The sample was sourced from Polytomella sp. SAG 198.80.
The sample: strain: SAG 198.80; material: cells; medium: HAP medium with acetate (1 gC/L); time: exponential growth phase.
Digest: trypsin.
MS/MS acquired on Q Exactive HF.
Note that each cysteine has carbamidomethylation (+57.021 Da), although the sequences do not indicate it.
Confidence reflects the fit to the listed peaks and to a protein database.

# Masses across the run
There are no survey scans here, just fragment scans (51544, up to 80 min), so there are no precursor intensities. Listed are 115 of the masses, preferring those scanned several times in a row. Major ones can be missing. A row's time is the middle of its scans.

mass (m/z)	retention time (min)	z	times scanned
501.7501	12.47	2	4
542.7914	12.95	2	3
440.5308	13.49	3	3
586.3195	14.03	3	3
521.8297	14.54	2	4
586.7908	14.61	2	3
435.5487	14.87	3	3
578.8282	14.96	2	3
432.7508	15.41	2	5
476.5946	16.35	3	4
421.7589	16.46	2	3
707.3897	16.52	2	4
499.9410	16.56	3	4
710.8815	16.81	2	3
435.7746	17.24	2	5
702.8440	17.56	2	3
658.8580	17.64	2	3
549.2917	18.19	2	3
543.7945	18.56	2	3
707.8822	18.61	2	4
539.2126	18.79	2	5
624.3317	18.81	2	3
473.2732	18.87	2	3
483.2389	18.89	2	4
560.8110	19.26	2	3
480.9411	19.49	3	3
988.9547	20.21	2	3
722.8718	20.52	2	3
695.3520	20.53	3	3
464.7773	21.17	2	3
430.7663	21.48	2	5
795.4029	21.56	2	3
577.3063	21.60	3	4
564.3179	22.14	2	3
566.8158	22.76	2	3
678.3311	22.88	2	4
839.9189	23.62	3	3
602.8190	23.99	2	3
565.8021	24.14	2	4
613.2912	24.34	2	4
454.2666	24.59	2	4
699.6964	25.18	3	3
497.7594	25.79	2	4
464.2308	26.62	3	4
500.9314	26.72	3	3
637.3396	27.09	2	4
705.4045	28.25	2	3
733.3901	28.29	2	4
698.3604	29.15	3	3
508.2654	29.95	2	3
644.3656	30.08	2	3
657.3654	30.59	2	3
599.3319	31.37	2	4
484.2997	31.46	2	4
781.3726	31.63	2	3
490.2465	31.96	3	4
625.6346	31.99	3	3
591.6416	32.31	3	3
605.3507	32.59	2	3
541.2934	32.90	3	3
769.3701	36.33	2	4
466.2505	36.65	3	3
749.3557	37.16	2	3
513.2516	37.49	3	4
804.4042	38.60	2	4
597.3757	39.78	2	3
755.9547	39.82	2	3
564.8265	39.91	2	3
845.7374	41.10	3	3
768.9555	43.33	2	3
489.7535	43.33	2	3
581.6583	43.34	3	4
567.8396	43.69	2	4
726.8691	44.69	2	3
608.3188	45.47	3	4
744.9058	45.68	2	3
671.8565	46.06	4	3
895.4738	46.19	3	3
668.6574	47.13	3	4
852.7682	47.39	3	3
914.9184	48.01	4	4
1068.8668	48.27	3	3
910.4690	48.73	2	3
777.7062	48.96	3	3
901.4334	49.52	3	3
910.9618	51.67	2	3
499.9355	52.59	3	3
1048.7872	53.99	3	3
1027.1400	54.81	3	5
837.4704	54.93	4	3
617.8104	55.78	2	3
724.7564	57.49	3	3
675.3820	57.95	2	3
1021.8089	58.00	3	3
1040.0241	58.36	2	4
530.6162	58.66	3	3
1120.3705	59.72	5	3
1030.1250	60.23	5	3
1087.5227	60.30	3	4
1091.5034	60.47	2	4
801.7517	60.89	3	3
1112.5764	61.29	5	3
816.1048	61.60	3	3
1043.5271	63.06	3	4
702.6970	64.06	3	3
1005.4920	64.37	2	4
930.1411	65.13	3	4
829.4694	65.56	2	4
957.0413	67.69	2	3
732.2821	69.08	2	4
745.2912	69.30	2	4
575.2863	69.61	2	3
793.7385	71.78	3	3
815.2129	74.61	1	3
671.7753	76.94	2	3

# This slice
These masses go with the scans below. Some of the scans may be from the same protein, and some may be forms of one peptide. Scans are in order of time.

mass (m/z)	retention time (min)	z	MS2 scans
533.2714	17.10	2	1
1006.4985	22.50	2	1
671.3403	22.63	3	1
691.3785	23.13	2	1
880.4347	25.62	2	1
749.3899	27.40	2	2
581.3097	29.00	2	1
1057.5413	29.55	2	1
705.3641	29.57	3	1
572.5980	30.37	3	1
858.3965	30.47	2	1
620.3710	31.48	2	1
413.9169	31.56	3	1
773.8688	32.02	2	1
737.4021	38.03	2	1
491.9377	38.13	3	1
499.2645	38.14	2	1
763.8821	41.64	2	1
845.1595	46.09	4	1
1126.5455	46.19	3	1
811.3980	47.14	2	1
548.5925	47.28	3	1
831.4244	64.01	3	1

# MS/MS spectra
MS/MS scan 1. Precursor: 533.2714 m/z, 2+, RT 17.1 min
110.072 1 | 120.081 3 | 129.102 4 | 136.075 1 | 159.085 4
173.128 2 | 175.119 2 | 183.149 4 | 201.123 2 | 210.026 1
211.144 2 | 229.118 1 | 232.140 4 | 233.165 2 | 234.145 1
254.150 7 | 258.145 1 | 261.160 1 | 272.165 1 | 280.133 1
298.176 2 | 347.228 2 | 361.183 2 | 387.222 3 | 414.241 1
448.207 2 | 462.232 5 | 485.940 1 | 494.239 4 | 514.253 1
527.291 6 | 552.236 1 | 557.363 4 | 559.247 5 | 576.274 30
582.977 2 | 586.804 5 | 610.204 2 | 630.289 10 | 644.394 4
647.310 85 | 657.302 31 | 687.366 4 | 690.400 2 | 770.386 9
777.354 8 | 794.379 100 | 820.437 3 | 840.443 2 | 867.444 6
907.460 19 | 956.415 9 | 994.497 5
Assigned peaks:
mz,ion
175.12,y1 +R
232.14,y2 +G
361.18,y3 +E
462.23,y4 +T
576.27,y5 +N
647.31,y6 +A
794.38,y7 +F
907.46,y8 +L
994.50,y9 +S
559.25,y5-NH3
630.29,y6-NH3
777.35,y7-NH3
254.15,b3-H2O
173.13,internal-SL-CO
201.12,internal-SL
233.17,internal-LF-CO
261.16,internal-LF
120.08,immonium F
Interpretation: ASLFANTEGR [99%]
Protein: 4Fe-4S Mo/W bis-MGD-type domain-containing protein (PPAR00522_LOCUS2517, A0A7S0YAQ0, Polytomella parva)

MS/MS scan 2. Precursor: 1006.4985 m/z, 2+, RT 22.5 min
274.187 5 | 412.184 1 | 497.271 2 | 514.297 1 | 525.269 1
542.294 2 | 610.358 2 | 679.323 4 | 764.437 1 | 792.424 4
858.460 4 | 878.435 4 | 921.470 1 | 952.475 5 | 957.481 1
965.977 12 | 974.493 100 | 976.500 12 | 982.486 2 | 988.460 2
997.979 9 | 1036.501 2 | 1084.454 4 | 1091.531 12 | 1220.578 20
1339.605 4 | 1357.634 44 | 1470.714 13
Assigned peaks:
mz,ion
274.19,y2 +VR
976.50,y10
1091.53,y11 +D
1220.58,y12 +E
1357.63,y13 +H
679.32,y13(2+)
1470.71,y14 +I
542.29,b6
792.42,b8 +IH
921.47,b9 +E
1036.50,b10 +D
1339.61,y13-H2O
412.18,b5-NH3
525.27,b6-NH3
514.30,a6
764.44,a8
997.98,prec-NH3(2+)
Interpretation: LGSGNLIHEDGSATLSADVR [90%]
Protein: 4Fe-4S Mo/W bis-MGD-type domain-containing protein (PPAR00522_LOCUS2517, A0A7S0YAQ0, Polytomella parva)

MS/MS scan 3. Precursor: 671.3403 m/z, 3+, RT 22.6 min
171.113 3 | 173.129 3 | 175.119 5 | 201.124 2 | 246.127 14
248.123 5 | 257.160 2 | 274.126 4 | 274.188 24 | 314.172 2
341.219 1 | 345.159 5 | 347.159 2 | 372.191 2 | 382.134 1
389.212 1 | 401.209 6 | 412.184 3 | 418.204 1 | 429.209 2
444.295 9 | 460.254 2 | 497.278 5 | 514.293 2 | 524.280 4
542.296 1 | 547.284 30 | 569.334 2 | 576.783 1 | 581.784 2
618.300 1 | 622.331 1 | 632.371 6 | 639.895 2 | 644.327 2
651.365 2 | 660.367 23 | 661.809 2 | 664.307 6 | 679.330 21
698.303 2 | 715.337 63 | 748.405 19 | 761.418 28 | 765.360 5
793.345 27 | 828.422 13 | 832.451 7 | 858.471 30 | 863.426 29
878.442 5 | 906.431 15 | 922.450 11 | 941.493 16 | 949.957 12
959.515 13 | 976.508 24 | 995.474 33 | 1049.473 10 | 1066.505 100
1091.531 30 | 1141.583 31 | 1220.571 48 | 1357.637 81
The same neutral mass as scan 2, in a different charge state and at about the same time. Shared peaks include scan 2's b6, y2, y10, y11, y12, y13 and y13(2+).
Assigned peaks:
mz,ion
175.12,y1 +R
274.19,y2 +V
389.21,y3 +D
460.25,y4 +A
547.28,y5 +S
660.37,y6 +L
761.42,y7 +T
832.45,y8 +A
976.51,y10 +GS
1091.53,y11 +D
1220.57,y12 +E
1357.64,y13 +H
679.33,y13(2+)
949.96,y19(2+)
171.11,b2 +LG
429.21,b5 +SGN
542.30,b6 +L
257.16,y2-NH3
372.19,y3-NH3
412.18,b5-NH3
524.28,b6-H2O
581.78,b12-H2O(2+)
173.13,internal-LS-CO
201.12,internal-LS
341.22,internal-NLI
382.13,internal-HED
Interpretation: LGSGNLIHEDGSATLSADVR [99%]
Protein: 4Fe-4S Mo/W bis-MGD-type domain-containing protein (PPAR00522_LOCUS2517, A0A7S0YAQ0, Polytomella parva)
Looks chimeric with: NRETYEIM[Oxidation]TPESVGLTR [z=3] - y6 632.37, b5 664.31, b6 793.35, y8 858.47, b7 906.43, y9 959.52

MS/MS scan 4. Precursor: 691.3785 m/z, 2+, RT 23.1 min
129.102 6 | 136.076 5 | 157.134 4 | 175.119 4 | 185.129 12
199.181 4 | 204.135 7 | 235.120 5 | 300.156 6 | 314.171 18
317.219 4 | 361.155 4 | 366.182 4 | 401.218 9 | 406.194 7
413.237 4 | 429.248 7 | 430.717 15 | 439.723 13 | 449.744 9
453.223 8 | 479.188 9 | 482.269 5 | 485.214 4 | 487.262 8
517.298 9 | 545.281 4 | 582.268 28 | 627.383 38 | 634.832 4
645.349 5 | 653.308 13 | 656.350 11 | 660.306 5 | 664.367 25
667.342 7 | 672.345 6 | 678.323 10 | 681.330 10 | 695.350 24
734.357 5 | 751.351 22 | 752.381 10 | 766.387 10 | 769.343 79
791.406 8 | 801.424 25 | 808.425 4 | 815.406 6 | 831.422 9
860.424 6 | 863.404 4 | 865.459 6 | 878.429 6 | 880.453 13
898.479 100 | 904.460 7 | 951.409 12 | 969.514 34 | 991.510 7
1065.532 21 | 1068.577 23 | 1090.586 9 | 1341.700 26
Assigned peaks:
mz,ion
204.14,y2 +GK
317.22,y3 +I
517.30,y5 +AE
664.37,y6 +F
801.42,y7 +H
401.22,y7(2+)
898.48,y8 +P
449.74,y8(2+)
969.51,y9 +A
1068.58,y10 +V
634.83,y12(2+) +AE
185.13,b2 +LA
314.17,b3 +E
413.24,b4 +V
865.46,b8
1065.53,b10 +AE
129.10,y1-H2O
157.13,a2
300.16,internal-AEV
453.22,internal-APHF
485.21,internal-HFAE
582.27,internal-PHFAE
695.35,internal-PHFAEI
Interpretation: LAEVAPHFAEIGK [99%]
Protein: 4Fe-4S Mo/W bis-MGD-type domain-containing protein (PPAR00522_LOCUS2517, A0A7S0YAQ0, Polytomella parva)

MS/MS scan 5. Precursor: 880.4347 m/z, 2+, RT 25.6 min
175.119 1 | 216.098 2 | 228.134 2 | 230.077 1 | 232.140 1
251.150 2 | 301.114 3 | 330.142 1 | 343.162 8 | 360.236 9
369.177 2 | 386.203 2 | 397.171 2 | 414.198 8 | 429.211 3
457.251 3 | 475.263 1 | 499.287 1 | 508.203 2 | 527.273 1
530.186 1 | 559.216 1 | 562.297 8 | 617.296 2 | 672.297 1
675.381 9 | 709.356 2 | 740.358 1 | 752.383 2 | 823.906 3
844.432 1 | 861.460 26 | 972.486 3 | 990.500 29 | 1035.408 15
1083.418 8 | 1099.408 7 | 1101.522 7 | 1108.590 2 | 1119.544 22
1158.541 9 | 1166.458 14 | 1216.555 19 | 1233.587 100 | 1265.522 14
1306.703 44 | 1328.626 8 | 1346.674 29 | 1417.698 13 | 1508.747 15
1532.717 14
Assigned peaks:
mz,ion
175.12,y1 +R
232.14,y2 +G
360.24,y3 +K
475.26,y4 +D
562.30,y5 +S
675.38,y6 +L
861.46,y7 +W
990.50,y8 +E
1119.54,y9 +E
1233.59,y10 +N
617.30,y10(2+)
1346.67,y11 +I
1417.70,y12 +A
709.36,y12(2+)
228.13,b2 +LN
343.16,b3 +D
414.20,b4 +A
457.25,y4-H2O
844.43,y7-NH3
972.49,y8-H2O
1101.52,y9-H2O
1216.56,y10-NH3
397.17,b4-NH3
386.20,a4
230.08,internal-ND
301.11,internal-NDA
429.21,internal-EWL
559.22,internal-NEEW
Interpretation: LNDAINEEWLSDKGR [99%]
Protein: 4Fe-4S Mo/W bis-MGD-type domain-containing protein (PPAR00522_LOCUS2517, A0A7S0YAQ0, Polytomella parva)

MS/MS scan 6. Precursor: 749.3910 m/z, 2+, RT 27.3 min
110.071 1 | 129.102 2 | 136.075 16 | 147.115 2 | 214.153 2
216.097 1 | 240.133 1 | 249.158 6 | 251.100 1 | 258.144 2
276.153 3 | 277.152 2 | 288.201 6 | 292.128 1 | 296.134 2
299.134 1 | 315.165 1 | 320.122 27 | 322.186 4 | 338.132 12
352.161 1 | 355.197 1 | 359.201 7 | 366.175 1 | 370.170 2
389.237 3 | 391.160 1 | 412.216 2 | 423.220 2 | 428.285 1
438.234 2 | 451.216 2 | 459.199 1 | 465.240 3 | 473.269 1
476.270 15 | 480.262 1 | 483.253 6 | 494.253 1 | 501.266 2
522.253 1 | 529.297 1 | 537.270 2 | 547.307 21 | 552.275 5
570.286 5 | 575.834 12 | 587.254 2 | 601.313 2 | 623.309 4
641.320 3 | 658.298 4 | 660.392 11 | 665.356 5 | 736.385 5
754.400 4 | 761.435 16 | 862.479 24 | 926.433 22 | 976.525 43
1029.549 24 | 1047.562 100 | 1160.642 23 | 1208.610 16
Assigned peaks:
mz,ion
276.15,y2 +EK
389.24,y3 +I
476.27,y4 +S
547.31,y5 +A
660.39,y6 +I
761.44,y7 +T
862.48,y8 +T
976.53,y9 +N
1047.56,y10 +A
1160.64,y11 +I
338.13,b3 +SSY
451.22,b4 +I
522.25,b5 +A
129.10,y1-H2O
258.14,y2-H2O
529.30,y5-H2O
1029.55,y10-H2O
320.12,b3-H2O
423.22,a4
216.10,internal-NT
249.16,internal-YI-CO
251.10,internal-SY
277.15,internal-YI
136.08,immonium Y
Interpretation: SSYIANTTIASIEK [99%]
Protein: 4Fe-4S Mo/W bis-MGD-type domain-containing protein (PPAR00522_LOCUS2517, A0A7S0YAQ0, Polytomella parva)

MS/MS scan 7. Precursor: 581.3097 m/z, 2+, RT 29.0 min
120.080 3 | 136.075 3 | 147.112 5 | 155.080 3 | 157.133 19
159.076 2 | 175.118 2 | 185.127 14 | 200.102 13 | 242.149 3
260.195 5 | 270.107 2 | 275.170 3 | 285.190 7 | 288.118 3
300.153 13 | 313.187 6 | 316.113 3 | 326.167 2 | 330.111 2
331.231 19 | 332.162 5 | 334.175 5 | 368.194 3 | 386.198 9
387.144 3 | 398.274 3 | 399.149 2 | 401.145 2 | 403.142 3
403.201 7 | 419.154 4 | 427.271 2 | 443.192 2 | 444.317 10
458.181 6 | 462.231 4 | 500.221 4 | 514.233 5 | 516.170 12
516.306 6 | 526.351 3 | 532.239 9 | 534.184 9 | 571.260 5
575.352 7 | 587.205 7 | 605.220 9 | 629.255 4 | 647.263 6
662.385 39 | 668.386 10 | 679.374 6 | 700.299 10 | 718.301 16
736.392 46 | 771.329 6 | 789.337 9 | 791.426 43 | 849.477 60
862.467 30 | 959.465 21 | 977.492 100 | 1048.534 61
Assigned peaks:
mz,ion
147.11,y1 +K
260.20,y2 +L
331.23,y3 +A
444.32,y4 +I
575.35,y5 +M
662.39,y6 +S
791.43,y7 +E
862.47,y8 +A
977.49,y9 +D
1048.53,y10 +A
185.13,b2 +LA
300.15,b3 +D
718.30,b7
700.30,b7-H2O
157.13,a2
270.11,internal-AES-H2O
288.12,internal-AES
316.11,internal-DAE
332.16,internal-SMI
403.14,internal-DAES
403.20,internal-SMIA
419.15,internal-AESM
Interpretation: LADAESMIALK [99%]
Protein: 4Fe-4S Mo/W bis-MGD-type domain-containing protein (PPAR00522_LOCUS2517, A0A7S0YAQ0, Polytomella parva)

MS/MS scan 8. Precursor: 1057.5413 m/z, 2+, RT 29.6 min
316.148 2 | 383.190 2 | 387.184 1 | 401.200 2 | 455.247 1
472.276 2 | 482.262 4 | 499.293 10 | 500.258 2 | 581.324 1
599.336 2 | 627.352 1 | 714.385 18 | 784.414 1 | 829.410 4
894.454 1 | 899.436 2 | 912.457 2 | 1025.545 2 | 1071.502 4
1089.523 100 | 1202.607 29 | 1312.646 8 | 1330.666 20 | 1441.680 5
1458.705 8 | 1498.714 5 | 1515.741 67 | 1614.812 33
Assigned peaks:
mz,ion
499.29,y4
627.35,y5 +Q
714.39,y6 +S
829.41,y7 +D
1089.52,y9 +PY
1202.61,y10 +L
1330.67,y11 +Q
1515.74,y13 +GQ
1614.81,y14 +V
401.20,b4
599.34,b6 +VV
784.41,b8 +GQ
1025.55,b10 +QL
1312.65,y11-H2O
1498.71,y13-NH3
383.19,b4-H2O
482.26,b5-H2O
581.32,b6-H2O
894.45,b9-H2O
316.15,internal-SEV
Interpretation: ALSEVVGQQLPYDSQPQVR [99%]
Protein: 4Fe-4S Mo/W bis-MGD-type domain-containing protein (PPAR00522_LOCUS2517, A0A7S0YAQ0, Polytomella parva)

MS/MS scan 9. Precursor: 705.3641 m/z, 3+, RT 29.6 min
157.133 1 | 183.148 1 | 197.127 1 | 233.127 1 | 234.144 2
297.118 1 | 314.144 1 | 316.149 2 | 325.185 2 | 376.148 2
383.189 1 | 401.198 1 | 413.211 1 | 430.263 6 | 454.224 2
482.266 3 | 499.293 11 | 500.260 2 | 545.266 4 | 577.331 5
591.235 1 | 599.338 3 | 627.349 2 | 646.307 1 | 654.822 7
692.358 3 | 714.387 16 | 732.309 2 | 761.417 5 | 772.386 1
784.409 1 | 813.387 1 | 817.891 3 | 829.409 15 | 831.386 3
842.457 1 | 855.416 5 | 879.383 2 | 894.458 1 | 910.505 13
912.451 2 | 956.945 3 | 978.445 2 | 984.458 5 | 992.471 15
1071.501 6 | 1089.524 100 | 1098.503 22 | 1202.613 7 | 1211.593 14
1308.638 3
Same neutral mass as scan 8, at another charge and at about the same time. Shared peaks include scan 8's b6, b8, y4, y5, y6, y7, y9 and y10.
Assigned peaks:
mz,ion
499.29,y4
627.35,y5 +Q
714.39,y6 +S
829.41,y7 +D
992.47,y8 +Y
1089.52,y9 +P
545.27,y9(2+)
1202.61,y10 +L
401.20,b4
500.26,b5 +V
599.34,b6 +V
784.41,b8 +GQ
1071.50,y9-H2O
383.19,b4-H2O
482.27,b5-H2O
894.46,b9-H2O
157.13,a2
314.14,internal-GQQ
316.15,internal-SEV
325.19,internal-PQV
376.15,internal-PYD
413.21,internal-VGQQ
591.24,internal-PYDSQ
Interpretation: ALSEVVGQQLPYDSQPQVR [99%]
Protein: 4Fe-4S Mo/W bis-MGD-type domain-containing protein (PPAR00522_LOCUS2517, A0A7S0YAQ0, Polytomella parva)

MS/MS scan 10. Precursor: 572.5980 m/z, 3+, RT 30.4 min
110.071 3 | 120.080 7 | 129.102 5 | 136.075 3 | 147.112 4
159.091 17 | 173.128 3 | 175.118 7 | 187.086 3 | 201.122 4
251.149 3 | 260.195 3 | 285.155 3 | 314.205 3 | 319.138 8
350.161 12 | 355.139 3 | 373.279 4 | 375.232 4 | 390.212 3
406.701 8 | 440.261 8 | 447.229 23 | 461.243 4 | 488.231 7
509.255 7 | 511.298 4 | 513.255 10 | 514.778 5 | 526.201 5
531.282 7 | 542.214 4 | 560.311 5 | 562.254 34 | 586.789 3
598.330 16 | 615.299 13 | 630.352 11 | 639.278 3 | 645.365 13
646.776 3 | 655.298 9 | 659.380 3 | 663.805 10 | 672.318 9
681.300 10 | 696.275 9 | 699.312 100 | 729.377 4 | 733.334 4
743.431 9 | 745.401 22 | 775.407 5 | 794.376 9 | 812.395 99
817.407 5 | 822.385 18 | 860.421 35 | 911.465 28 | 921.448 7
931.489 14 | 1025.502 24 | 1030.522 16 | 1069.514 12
Assigned peaks:
mz,ion
175.12,y1 +R
447.23,y4 +NAS
562.25,y5 +D
699.31,y6 +H
350.16,y6(2+)
812.40,y7 +L
406.70,y7(2+)
911.47,y8 +V
1025.50,y9 +N
513.26,y9(2+)
586.79,y10(2+) +F
615.30,y11(2+) +G
672.32,y12(2+) +N
681.30,y6-H2O
663.81,y12-NH3(2+)
355.14,b3-H2O
526.20,b5-H2O
251.15,internal-LH
319.14,internal-NGF
110.07,immonium H
120.08,immonium F
159.09,immonium W
Interpretation: EGWNGFNVLHDNASR [99%]
Protein: 4Fe-4S Mo/W bis-MGD-type domain-containing protein (PPAR00522_LOCUS2517, A0A7S0YAQ0, Polytomella parva)

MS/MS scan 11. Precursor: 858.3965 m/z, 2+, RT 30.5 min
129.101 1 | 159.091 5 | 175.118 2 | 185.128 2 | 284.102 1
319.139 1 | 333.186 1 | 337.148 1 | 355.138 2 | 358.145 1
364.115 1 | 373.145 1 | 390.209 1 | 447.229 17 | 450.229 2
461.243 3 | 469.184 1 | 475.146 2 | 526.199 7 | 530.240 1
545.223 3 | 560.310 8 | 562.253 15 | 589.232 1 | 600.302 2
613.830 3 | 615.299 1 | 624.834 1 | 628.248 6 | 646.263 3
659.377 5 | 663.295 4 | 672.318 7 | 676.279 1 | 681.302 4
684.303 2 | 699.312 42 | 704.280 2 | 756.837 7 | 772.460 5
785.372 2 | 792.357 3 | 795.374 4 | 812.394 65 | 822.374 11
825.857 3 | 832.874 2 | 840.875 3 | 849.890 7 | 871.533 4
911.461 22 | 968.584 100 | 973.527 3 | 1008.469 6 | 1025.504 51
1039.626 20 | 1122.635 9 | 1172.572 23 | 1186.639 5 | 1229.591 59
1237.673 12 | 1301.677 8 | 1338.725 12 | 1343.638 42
Same neutral mass as scan 10, in a different charge state and at about the same time. Shared peaks include scan 10's y4, y5, y6, y7, y8, y9, y11(2+) and y12(2+).
Assigned peaks:
mz,ion
175.12,y1 +R
333.19,y3 +AS
447.23,y4 +N
562.25,y5 +D
699.31,y6 +H
812.39,y7 +L
911.46,y8 +V
1025.50,y9 +N
1172.57,y10 +F
1229.59,y11 +G
615.30,y11(2+)
1343.64,y12 +N
672.32,y12(2+)
373.15,b3 +EGW
545.22,y5-NH3
681.30,y6-H2O
795.37,y7-NH3
1008.47,y9-NH3
355.14,b3-H2O
469.18,b4-H2O
526.20,b5-H2O
319.14,internal-NGF
159.09,immonium W
Interpretation: EGWNGFNVLHDNASR [99%]
Protein: 4Fe-4S Mo/W bis-MGD-type domain-containing protein (PPAR00522_LOCUS2517, A0A7S0YAQ0, Polytomella parva)

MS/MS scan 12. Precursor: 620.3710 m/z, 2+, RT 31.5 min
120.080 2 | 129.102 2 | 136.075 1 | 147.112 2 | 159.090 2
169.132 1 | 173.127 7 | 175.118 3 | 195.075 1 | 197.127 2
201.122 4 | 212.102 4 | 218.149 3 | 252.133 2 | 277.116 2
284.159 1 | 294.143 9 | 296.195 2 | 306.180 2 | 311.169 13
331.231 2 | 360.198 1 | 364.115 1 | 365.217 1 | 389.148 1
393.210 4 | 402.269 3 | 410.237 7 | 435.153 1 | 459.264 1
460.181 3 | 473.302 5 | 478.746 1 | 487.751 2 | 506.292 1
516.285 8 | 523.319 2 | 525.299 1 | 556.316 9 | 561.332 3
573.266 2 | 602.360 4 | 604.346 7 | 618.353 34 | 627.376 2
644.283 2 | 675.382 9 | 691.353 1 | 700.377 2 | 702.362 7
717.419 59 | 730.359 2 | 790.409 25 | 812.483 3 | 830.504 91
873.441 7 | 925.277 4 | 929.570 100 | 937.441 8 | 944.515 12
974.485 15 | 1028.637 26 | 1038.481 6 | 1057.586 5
Assigned peaks:
mz,ion
175.12,y1 +R
561.33,y5
618.35,y6 +G
717.42,y7 +V
830.50,y8 +I
929.57,y9 +V
1028.64,y10 +V
212.10,b2 +NP
311.17,b3 +V
410.24,b4 +V
523.32,b5 +I
195.08,b2-NH3
294.14,b3-NH3
393.21,b4-NH3
506.29,b5-NH3
169.13,internal-PV-CO
197.13,internal-PV
296.20,internal-PVV
Interpretation: NPVVIVGSSVLR [99%]
Protein: 4Fe-4S Mo/W bis-MGD-type domain-containing protein (PPAR00522_LOCUS2517, A0A7S0YAQ0, Polytomella parva)
Looks chimeric with: SLTM[Oxidation]DAMAALAK [z=2] - y1 147.11, b2 201.12, y2 218.15, y3 331.23, y4 402.27, y5 473.30, y6 604.35, y7 675.38, y8 790.41, y9 937.44

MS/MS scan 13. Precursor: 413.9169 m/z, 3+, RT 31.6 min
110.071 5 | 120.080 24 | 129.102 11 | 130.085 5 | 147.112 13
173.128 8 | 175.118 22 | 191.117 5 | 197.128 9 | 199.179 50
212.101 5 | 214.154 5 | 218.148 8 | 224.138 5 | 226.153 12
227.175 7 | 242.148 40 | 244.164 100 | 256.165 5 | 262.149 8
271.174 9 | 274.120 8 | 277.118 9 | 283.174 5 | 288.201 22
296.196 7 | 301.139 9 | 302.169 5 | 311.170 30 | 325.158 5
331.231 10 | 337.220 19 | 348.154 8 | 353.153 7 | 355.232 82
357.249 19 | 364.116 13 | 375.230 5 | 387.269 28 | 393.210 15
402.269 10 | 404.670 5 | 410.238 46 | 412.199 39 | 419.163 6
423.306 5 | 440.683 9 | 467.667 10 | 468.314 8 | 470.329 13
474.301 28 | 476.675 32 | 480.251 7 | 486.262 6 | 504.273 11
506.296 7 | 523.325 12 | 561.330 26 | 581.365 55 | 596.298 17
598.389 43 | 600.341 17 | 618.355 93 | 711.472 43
Same neutral mass as scan 12, at another charge and at about the same time. The peaks in common include that scan's b2, b3, b4, b5, y1, y5 and y6.
Assigned peaks:
mz,ion
175.12,y1 +R
288.20,y2 +L
387.27,y3 +V
474.30,y4 +S
561.33,y5 +S
618.36,y6 +G
212.10,b2 +NP
311.17,b3 +V
410.24,b4 +V
523.33,b5 +I
271.17,y2-NH3
600.34,y6-H2O
393.21,b4-NH3
506.30,b5-NH3
283.17,a3
296.20,internal-PVV
Interpretation: NPVVIVGSSVLR [99%]
Protein: 4Fe-4S Mo/W bis-MGD-type domain-containing protein (PPAR00522_LOCUS2517, A0A7S0YAQ0, Polytomella parva)

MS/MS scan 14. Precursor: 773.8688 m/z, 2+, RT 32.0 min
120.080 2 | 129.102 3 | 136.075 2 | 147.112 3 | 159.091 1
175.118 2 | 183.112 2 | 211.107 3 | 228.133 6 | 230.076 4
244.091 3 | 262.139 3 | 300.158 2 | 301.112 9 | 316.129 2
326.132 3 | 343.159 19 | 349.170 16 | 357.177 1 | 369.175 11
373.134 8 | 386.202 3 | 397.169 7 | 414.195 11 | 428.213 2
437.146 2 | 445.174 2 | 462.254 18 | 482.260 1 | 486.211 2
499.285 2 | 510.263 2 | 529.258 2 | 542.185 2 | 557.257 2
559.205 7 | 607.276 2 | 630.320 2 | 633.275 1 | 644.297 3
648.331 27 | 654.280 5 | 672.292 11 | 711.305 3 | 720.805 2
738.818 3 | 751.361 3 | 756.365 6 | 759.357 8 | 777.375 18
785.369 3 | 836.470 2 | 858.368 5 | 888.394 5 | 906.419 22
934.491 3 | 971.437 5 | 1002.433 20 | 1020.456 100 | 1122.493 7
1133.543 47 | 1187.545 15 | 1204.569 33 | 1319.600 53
Against scan 5, the neutral mass is about 213.13 Da lighter. The peaks in common include scan 5's b2, b3 and b4. Moved by the same mass: scan 5's y4 to 262.14 (y2 here), y5 to 349.17 (y3 here), y6 to 462.25 (y4 here), y7 to 648.33 (y5 here), y8 to 777.38 (y6 here).
Assigned peaks:
mz,ion
147.11,y1 +K
262.14,y2 +D
349.17,y3 +S
462.25,y4 +L
648.33,y5 +W
777.38,y6 +E
906.42,y7 +E
1020.46,y8 +N
1133.54,y9 +I
1204.57,y10 +A
1319.60,y11 +D
228.13,b2 +LN
343.16,b3 +D
414.20,b4 +A
129.10,y1-H2O
630.32,y5-H2O
759.36,y6-H2O
1187.55,y10-NH3
211.11,b2-NH3
326.13,b3-NH3
397.17,b4-NH3
386.20,a4
230.08,internal-ND
244.09,internal-NE
301.11,internal-NDA
316.13,internal-EW
357.18,internal-INE
373.13,internal-NEE
428.21,internal-AINE
159.09,immonium W
Interpretation: LNDAINEEWLSDK [99%]
Protein: 4Fe-4S Mo/W bis-MGD-type domain-containing protein (PPAR00522_LOCUS2517, A0A7S0YAQ0, Polytomella parva)

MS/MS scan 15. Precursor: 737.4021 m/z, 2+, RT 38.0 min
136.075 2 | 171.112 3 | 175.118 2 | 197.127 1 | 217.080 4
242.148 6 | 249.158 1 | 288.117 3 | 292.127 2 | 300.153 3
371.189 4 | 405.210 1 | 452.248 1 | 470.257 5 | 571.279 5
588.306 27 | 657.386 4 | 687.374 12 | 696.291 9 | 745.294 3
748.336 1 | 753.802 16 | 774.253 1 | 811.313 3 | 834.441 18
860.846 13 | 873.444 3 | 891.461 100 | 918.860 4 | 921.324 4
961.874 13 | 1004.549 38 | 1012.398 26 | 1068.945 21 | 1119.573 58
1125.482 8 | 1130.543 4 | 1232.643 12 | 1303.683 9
Assigned peaks:
mz,ion
175.12,y1 +R
588.31,y6
687.37,y7 +V
834.44,y8 +F
891.46,y9 +G
1004.55,y10 +I
1119.57,y11 +D
1303.68,y13 +AL
171.11,b2 +VA
242.15,b3 +A
470.26,b5 +LD
571.28,y6-NH3
873.44,y9-H2O
452.25,b5-H2O
197.13,internal-VP
300.15,internal-ALD
371.19,internal-AALD
Interpretation: VAALDIGFVPSASAR [99%]
Protein: 4Fe-4S Mo/W bis-MGD-type domain-containing protein (PPAR00522_LOCUS2517, A0A7S0YAQ0, Polytomella parva)

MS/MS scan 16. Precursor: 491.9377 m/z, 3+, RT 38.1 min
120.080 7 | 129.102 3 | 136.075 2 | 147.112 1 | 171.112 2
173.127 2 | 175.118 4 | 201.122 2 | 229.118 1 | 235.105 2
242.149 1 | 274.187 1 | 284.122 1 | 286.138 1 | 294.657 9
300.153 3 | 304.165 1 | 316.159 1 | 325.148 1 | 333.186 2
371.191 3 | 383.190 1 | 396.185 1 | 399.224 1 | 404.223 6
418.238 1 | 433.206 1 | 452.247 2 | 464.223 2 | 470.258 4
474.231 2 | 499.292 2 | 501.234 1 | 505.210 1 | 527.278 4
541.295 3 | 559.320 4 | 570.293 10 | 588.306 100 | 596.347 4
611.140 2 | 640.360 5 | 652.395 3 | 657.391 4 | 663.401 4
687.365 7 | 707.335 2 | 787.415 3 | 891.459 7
Same neutral mass as scan 15, at another charge and at about the same time. Shared peaks include scan 15's b2, b3, b5, y1, y6, y7 and y9.
Assigned peaks:
mz,ion
175.12,y1 +R
333.19,y3 +SA
404.22,y4 +A
588.31,y6 +PS
294.66,y6(2+)
687.37,y7 +V
891.46,y9 +GF
171.11,b2 +VA
242.15,b3 +A
470.26,b5 +LD
640.36,b7 +IG
316.16,y3-NH3
474.23,y5-NH3
570.29,y6-H2O
286.14,y6-NH3(2+)
452.25,b5-H2O
201.12,internal-LD-CO
229.12,internal-LD
300.15,internal-ALD
304.17,internal-GFV
371.19,internal-AALD
399.22,internal-LDIG
433.21,internal-DIGF
120.08,immonium F
Interpretation: VAALDIGFVPSASAR [99%]
Protein: 4Fe-4S Mo/W bis-MGD-type domain-containing protein (PPAR00522_LOCUS2517, A0A7S0YAQ0, Polytomella parva)

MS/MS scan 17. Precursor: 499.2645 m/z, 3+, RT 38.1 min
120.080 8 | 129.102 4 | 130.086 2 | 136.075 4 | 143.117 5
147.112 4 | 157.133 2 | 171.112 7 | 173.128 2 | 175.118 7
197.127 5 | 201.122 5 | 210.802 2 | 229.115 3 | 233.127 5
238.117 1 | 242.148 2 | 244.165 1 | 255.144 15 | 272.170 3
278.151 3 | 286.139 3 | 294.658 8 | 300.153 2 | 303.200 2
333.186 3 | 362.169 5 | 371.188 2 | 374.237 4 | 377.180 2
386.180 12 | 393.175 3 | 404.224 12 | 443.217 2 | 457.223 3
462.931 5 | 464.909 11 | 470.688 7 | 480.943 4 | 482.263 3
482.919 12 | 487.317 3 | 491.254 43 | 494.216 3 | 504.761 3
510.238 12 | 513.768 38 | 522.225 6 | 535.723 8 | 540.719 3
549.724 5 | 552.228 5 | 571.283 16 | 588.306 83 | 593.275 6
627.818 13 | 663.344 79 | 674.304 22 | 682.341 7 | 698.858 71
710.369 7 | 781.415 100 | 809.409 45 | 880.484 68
Assigned peaks: no assignments
Interpretation: no reliable match

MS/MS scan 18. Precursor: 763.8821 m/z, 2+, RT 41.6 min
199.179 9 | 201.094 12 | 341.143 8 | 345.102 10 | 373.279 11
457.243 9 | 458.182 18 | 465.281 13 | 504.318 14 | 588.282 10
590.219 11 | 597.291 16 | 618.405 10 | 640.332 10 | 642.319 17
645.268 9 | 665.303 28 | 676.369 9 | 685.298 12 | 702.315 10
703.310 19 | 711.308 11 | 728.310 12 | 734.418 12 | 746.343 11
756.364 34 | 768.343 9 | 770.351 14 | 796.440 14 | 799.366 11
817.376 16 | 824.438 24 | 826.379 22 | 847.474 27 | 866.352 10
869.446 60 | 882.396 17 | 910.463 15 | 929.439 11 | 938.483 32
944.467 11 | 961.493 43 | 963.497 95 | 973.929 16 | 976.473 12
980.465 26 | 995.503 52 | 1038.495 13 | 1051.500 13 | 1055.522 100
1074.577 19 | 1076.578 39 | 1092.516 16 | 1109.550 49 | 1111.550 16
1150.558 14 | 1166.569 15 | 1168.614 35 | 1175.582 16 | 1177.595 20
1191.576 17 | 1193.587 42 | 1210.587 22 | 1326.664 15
Assigned peaks:
mz,ion
457.24,y3 +YFK
642.32,y5 +GQ
756.36,y6 +N
869.45,y7 +L
1055.52,y8 +W
1168.61,y9 +L
1326.66,y11 +SA
1038.50,y8-NH3
341.14,b4-H2O
Interpretation: AESALWLNGQYFK [99%]
Protein: 4Fe-4S Mo/W bis-MGD-type domain-containing protein (PPAR00522_LOCUS2517, A0A7S0YAQ0, Polytomella parva)

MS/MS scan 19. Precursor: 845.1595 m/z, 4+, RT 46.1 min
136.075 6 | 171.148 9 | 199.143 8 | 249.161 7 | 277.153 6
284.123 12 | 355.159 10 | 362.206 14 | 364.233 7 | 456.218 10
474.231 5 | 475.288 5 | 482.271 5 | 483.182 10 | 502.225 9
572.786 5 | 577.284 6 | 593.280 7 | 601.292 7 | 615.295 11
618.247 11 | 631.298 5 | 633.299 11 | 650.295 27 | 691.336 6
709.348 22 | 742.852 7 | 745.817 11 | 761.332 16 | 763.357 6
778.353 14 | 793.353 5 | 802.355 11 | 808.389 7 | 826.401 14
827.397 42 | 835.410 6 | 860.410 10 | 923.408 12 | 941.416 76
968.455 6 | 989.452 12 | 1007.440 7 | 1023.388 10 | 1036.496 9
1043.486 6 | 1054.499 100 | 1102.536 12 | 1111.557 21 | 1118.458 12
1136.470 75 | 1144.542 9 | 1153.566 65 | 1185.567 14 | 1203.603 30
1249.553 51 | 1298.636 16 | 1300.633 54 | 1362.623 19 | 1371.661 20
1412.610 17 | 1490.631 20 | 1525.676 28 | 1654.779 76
Assigned peaks:
mz,ion
456.22,y4
593.28,y5 +H
650.30,y6 +G
778.35,y7 +Q
941.42,y8 +Y
1054.50,y9 +I
1153.57,y10 +V
577.28,y10(2+)
1300.63,y11 +F
1371.66,y12 +A
1654.78,y15 +PAD
968.46,y26(3+)
199.14,b2 +VV
362.21,b3 +Y
475.29,b4 +L
761.33,y7-NH3
923.41,y8-H2O
1036.50,y9-H2O
171.15,a2
277.15,internal-YL
284.12,internal-PAD
355.16,internal-PADA
502.23,internal-PADAF
601.29,internal-PADAFV
136.08,immonium Y
Interpretation: VVYLLGSDDFKDEEIPADAFVIYQGHHGDK [90%]
Protein: 4Fe-4S Mo/W bis-MGD-type domain-containing protein (PPAR00522_LOCUS2517, A0A7S0YAQ0, Polytomella parva)

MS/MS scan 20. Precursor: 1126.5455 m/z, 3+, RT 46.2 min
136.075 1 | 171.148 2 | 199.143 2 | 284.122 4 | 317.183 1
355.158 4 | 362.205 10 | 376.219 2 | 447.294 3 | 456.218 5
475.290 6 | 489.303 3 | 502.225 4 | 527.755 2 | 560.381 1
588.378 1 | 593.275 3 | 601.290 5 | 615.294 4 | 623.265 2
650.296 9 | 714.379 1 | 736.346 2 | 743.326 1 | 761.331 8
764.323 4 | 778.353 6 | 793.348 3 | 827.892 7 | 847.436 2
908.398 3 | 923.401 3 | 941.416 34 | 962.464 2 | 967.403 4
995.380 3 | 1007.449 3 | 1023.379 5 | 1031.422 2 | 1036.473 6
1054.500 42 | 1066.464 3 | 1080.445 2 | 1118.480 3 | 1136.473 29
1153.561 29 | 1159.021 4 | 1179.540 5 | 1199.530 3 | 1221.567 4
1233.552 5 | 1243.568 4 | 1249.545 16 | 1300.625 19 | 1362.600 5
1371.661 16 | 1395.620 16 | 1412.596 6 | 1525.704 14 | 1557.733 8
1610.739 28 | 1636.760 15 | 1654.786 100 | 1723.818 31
The same neutral mass as scan 19, in a different charge state and at about the same time. Recurring here: that scan's y6, y7, y8, y9, y10, y11, y12 and y15.
Assigned peaks:
mz,ion
456.22,y4
593.28,y5 +H
650.30,y6 +G
778.35,y7 +Q
941.42,y8 +Y
1054.50,y9 +I
527.76,y9(2+)
1153.56,y10 +V
1300.63,y11 +F
1371.66,y12 +A
1557.73,y14 +AD
1654.79,y15 +P
827.89,y15(2+)
1395.62,y25(2+)
199.14,b2 +VV
362.21,b3 +Y
475.29,b4 +L
588.38,b5 +L
847.44,b8 +GSD
962.46,b9 +D
1610.74,b14
1723.82,b15 +I
761.33,y7-NH3
923.40,y8-H2O
1036.47,y9-H2O
1636.76,y15-H2O
171.15,a2
447.29,a4
560.38,a5
284.12,internal-PAD
355.16,internal-PADA
376.22,internal-VYL
489.30,internal-VYLL
502.23,internal-PADAF
601.29,internal-PADAFV
136.08,immonium Y
Interpretation: VVYLLGSDDFKDEEIPADAFVIYQGHHGDK [99%]
Protein: 4Fe-4S Mo/W bis-MGD-type domain-containing protein (PPAR00522_LOCUS2517, A0A7S0YAQ0, Polytomella parva)

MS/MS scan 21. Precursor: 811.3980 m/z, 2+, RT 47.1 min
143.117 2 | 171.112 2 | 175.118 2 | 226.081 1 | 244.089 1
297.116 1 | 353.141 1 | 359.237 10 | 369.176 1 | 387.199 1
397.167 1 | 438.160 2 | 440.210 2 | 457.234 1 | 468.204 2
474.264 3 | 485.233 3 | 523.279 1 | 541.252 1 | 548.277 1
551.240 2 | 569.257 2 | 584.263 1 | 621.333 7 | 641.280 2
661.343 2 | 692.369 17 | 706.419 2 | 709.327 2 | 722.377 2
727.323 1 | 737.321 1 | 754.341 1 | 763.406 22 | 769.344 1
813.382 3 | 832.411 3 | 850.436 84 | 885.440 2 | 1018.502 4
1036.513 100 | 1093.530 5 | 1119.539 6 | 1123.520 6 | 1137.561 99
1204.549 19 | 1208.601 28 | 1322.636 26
Assigned peaks:
mz,ion
175.12,y1 +R
359.24,y3 +AI
474.26,y4 +D
621.33,y5 +F
692.37,y6 +A
763.41,y7 +A
850.44,y8 +S
1036.51,y9 +W
1137.56,y10 +T
1208.60,y11 +A
1322.64,y12 +N
171.11,b2 +GL
485.23,b5 +ENA
457.23,y4-NH3
1018.50,y9-H2O
397.17,b4-NH3
468.20,b5-NH3
569.26,b6-NH3
754.34,b7-H2O
143.12,a2
226.08,internal-EN-H2O
244.09,internal-EN
Interpretation: GLENATWSAAFDAIR [99%]
Protein: 4Fe-4S Mo/W bis-MGD-type domain-containing protein (PPAR00522_LOCUS2517, A0A7S0YAQ0, Polytomella parva)

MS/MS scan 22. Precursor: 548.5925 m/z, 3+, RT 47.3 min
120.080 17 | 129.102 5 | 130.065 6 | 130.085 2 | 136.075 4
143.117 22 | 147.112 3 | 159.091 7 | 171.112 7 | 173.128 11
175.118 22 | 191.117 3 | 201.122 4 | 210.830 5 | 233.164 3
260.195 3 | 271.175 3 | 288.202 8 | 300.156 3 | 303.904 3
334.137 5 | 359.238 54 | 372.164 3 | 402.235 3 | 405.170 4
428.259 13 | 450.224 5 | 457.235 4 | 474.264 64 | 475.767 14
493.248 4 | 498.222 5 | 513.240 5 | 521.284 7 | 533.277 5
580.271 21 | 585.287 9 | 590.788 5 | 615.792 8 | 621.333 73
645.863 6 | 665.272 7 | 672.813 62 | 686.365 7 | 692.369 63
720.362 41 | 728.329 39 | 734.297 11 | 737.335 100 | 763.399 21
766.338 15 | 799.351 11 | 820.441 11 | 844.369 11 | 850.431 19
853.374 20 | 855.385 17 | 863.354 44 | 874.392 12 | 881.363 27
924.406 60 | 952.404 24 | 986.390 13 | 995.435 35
Assigned peaks: no assignments
Interpretation: no peptide assigned

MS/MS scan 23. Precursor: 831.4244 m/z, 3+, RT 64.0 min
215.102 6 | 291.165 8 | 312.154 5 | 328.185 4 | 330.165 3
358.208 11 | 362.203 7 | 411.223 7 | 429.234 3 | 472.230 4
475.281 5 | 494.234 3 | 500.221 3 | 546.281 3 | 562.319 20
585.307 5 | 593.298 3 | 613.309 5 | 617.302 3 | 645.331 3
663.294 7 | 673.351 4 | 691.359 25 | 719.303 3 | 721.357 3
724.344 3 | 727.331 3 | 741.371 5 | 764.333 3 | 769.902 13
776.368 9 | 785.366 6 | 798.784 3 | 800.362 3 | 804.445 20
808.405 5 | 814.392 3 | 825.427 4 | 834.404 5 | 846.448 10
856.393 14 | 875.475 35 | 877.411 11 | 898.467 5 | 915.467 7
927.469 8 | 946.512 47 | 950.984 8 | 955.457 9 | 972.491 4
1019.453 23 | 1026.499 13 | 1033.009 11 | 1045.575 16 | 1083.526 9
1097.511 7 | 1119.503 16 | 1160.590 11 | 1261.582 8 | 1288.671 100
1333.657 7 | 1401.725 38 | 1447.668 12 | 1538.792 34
Assigned peaks:
mz,ion
291.17,y3 +SGK
362.20,y4 +A
475.28,y5 +L
562.32,y6 +S
691.36,y7 +E
804.45,y8 +L
875.48,y9 +A
946.51,y10 +A
1045.58,y11 +V
1288.67,y14 +GAD
1538.79,y16 +HL
769.90,y16(2+)
915.47,y18(2+) +YQ
950.98,y19(2+) +A
215.10,b2 +VD
328.19,b3 +L
429.23,b4 +T
1447.67,b13
724.34,b13(2+)
673.35,y7-H2O
411.22,b4-H2O
645.33,b6-H2O
825.43,prec-H2O(3+)
312.15,internal-DLT-H2O
330.17,internal-DLT
500.22,internal-AYQH
Interpretation: VDLTYAYQHLGADVAALESLASGK [99%]
Protein: 4Fe-4S Mo/W bis-MGD-type domain-containing protein (PPAR00522_LOCUS2517, A0A7S0YAQ0, Polytomella parva)

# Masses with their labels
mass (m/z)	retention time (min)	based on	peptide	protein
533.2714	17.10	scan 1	ASLFANTEGR	4Fe-4S Mo/W bis-MGD-type domain-containing protein (A0A7S0YAQ0)
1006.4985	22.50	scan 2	LGSGNLIHEDGSATLSADVR	4Fe-4S Mo/W bis-MGD-type domain-containing protein (A0A7S0YAQ0)
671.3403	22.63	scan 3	LGSGNLIHEDGSATLSADVR	4Fe-4S Mo/W bis-MGD-type domain-containing protein (A0A7S0YAQ0)
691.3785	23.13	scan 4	LAEVAPHFAEIGK	4Fe-4S Mo/W bis-MGD-type domain-containing protein (A0A7S0YAQ0)
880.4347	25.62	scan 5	LNDAINEEWLSDKGR	4Fe-4S Mo/W bis-MGD-type domain-containing protein (A0A7S0YAQ0)
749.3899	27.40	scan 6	SSYIANTTIASIEK	4Fe-4S Mo/W bis-MGD-type domain-containing protein (A0A7S0YAQ0)
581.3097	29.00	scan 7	LADAESMIALK	4Fe-4S Mo/W bis-MGD-type domain-containing protein (A0A7S0YAQ0)
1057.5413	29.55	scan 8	ALSEVVGQQLPYDSQPQVR	4Fe-4S Mo/W bis-MGD-type domain-containing protein (A0A7S0YAQ0)
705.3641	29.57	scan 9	ALSEVVGQQLPYDSQPQVR	4Fe-4S Mo/W bis-MGD-type domain-containing protein (A0A7S0YAQ0)
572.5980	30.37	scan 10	EGWNGFNVLHDNASR	4Fe-4S Mo/W bis-MGD-type domain-containing protein (A0A7S0YAQ0)
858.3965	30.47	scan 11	EGWNGFNVLHDNASR	4Fe-4S Mo/W bis-MGD-type domain-containing protein (A0A7S0YAQ0)
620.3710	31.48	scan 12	NPVVIVGSSVLR	4Fe-4S Mo/W bis-MGD-type domain-containing protein (A0A7S0YAQ0)
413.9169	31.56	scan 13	NPVVIVGSSVLR	4Fe-4S Mo/W bis-MGD-type domain-containing protein (A0A7S0YAQ0)
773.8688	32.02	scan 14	LNDAINEEWLSDK	4Fe-4S Mo/W bis-MGD-type domain-containing protein (A0A7S0YAQ0)
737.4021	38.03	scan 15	VAALDIGFVPSASAR	4Fe-4S Mo/W bis-MGD-type domain-containing protein (A0A7S0YAQ0)
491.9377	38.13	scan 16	VAALDIGFVPSASAR	4Fe-4S Mo/W bis-MGD-type domain-containing protein (A0A7S0YAQ0)
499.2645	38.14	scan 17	not assigned	-
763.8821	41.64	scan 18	AESALWLNGQYFK	4Fe-4S Mo/W bis-MGD-type domain-containing protein (A0A7S0YAQ0)
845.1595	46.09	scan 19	VVYLLGSDDFKDEEIPADAFVIYQGHHGDK	4Fe-4S Mo/W bis-MGD-type domain-containing protein (A0A7S0YAQ0)
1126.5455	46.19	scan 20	VVYLLGSDDFKDEEIPADAFVIYQGHHGDK	4Fe-4S Mo/W bis-MGD-type domain-containing protein (A0A7S0YAQ0)
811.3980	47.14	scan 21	GLENATWSAAFDAIR	4Fe-4S Mo/W bis-MGD-type domain-containing protein (A0A7S0YAQ0)
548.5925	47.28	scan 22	not assigned	-
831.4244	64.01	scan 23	VDLTYAYQHLGADVAALESLASGK	4Fe-4S Mo/W bis-MGD-type domain-containing protein (A0A7S0YAQ0)

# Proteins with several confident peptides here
- Scans 1, 2, 3, 4, 5, 6, 7, 8, 9, 10, 11, 12, 13, 14, 15, 16, 18, 19, 20, 21 and 23: 15 peptides of 4Fe-4S Mo/W bis-MGD-type domain-containing protein (PPAR00522_LOCUS2517, A0A7S0YAQ0, Polytomella parva). These scans cover residues 14-28, 49-63, 81-91, 97-130, 169-192, 204-215, 238-267, 275-304, 322-331, 354-372 and 375-400 of its 445 residues.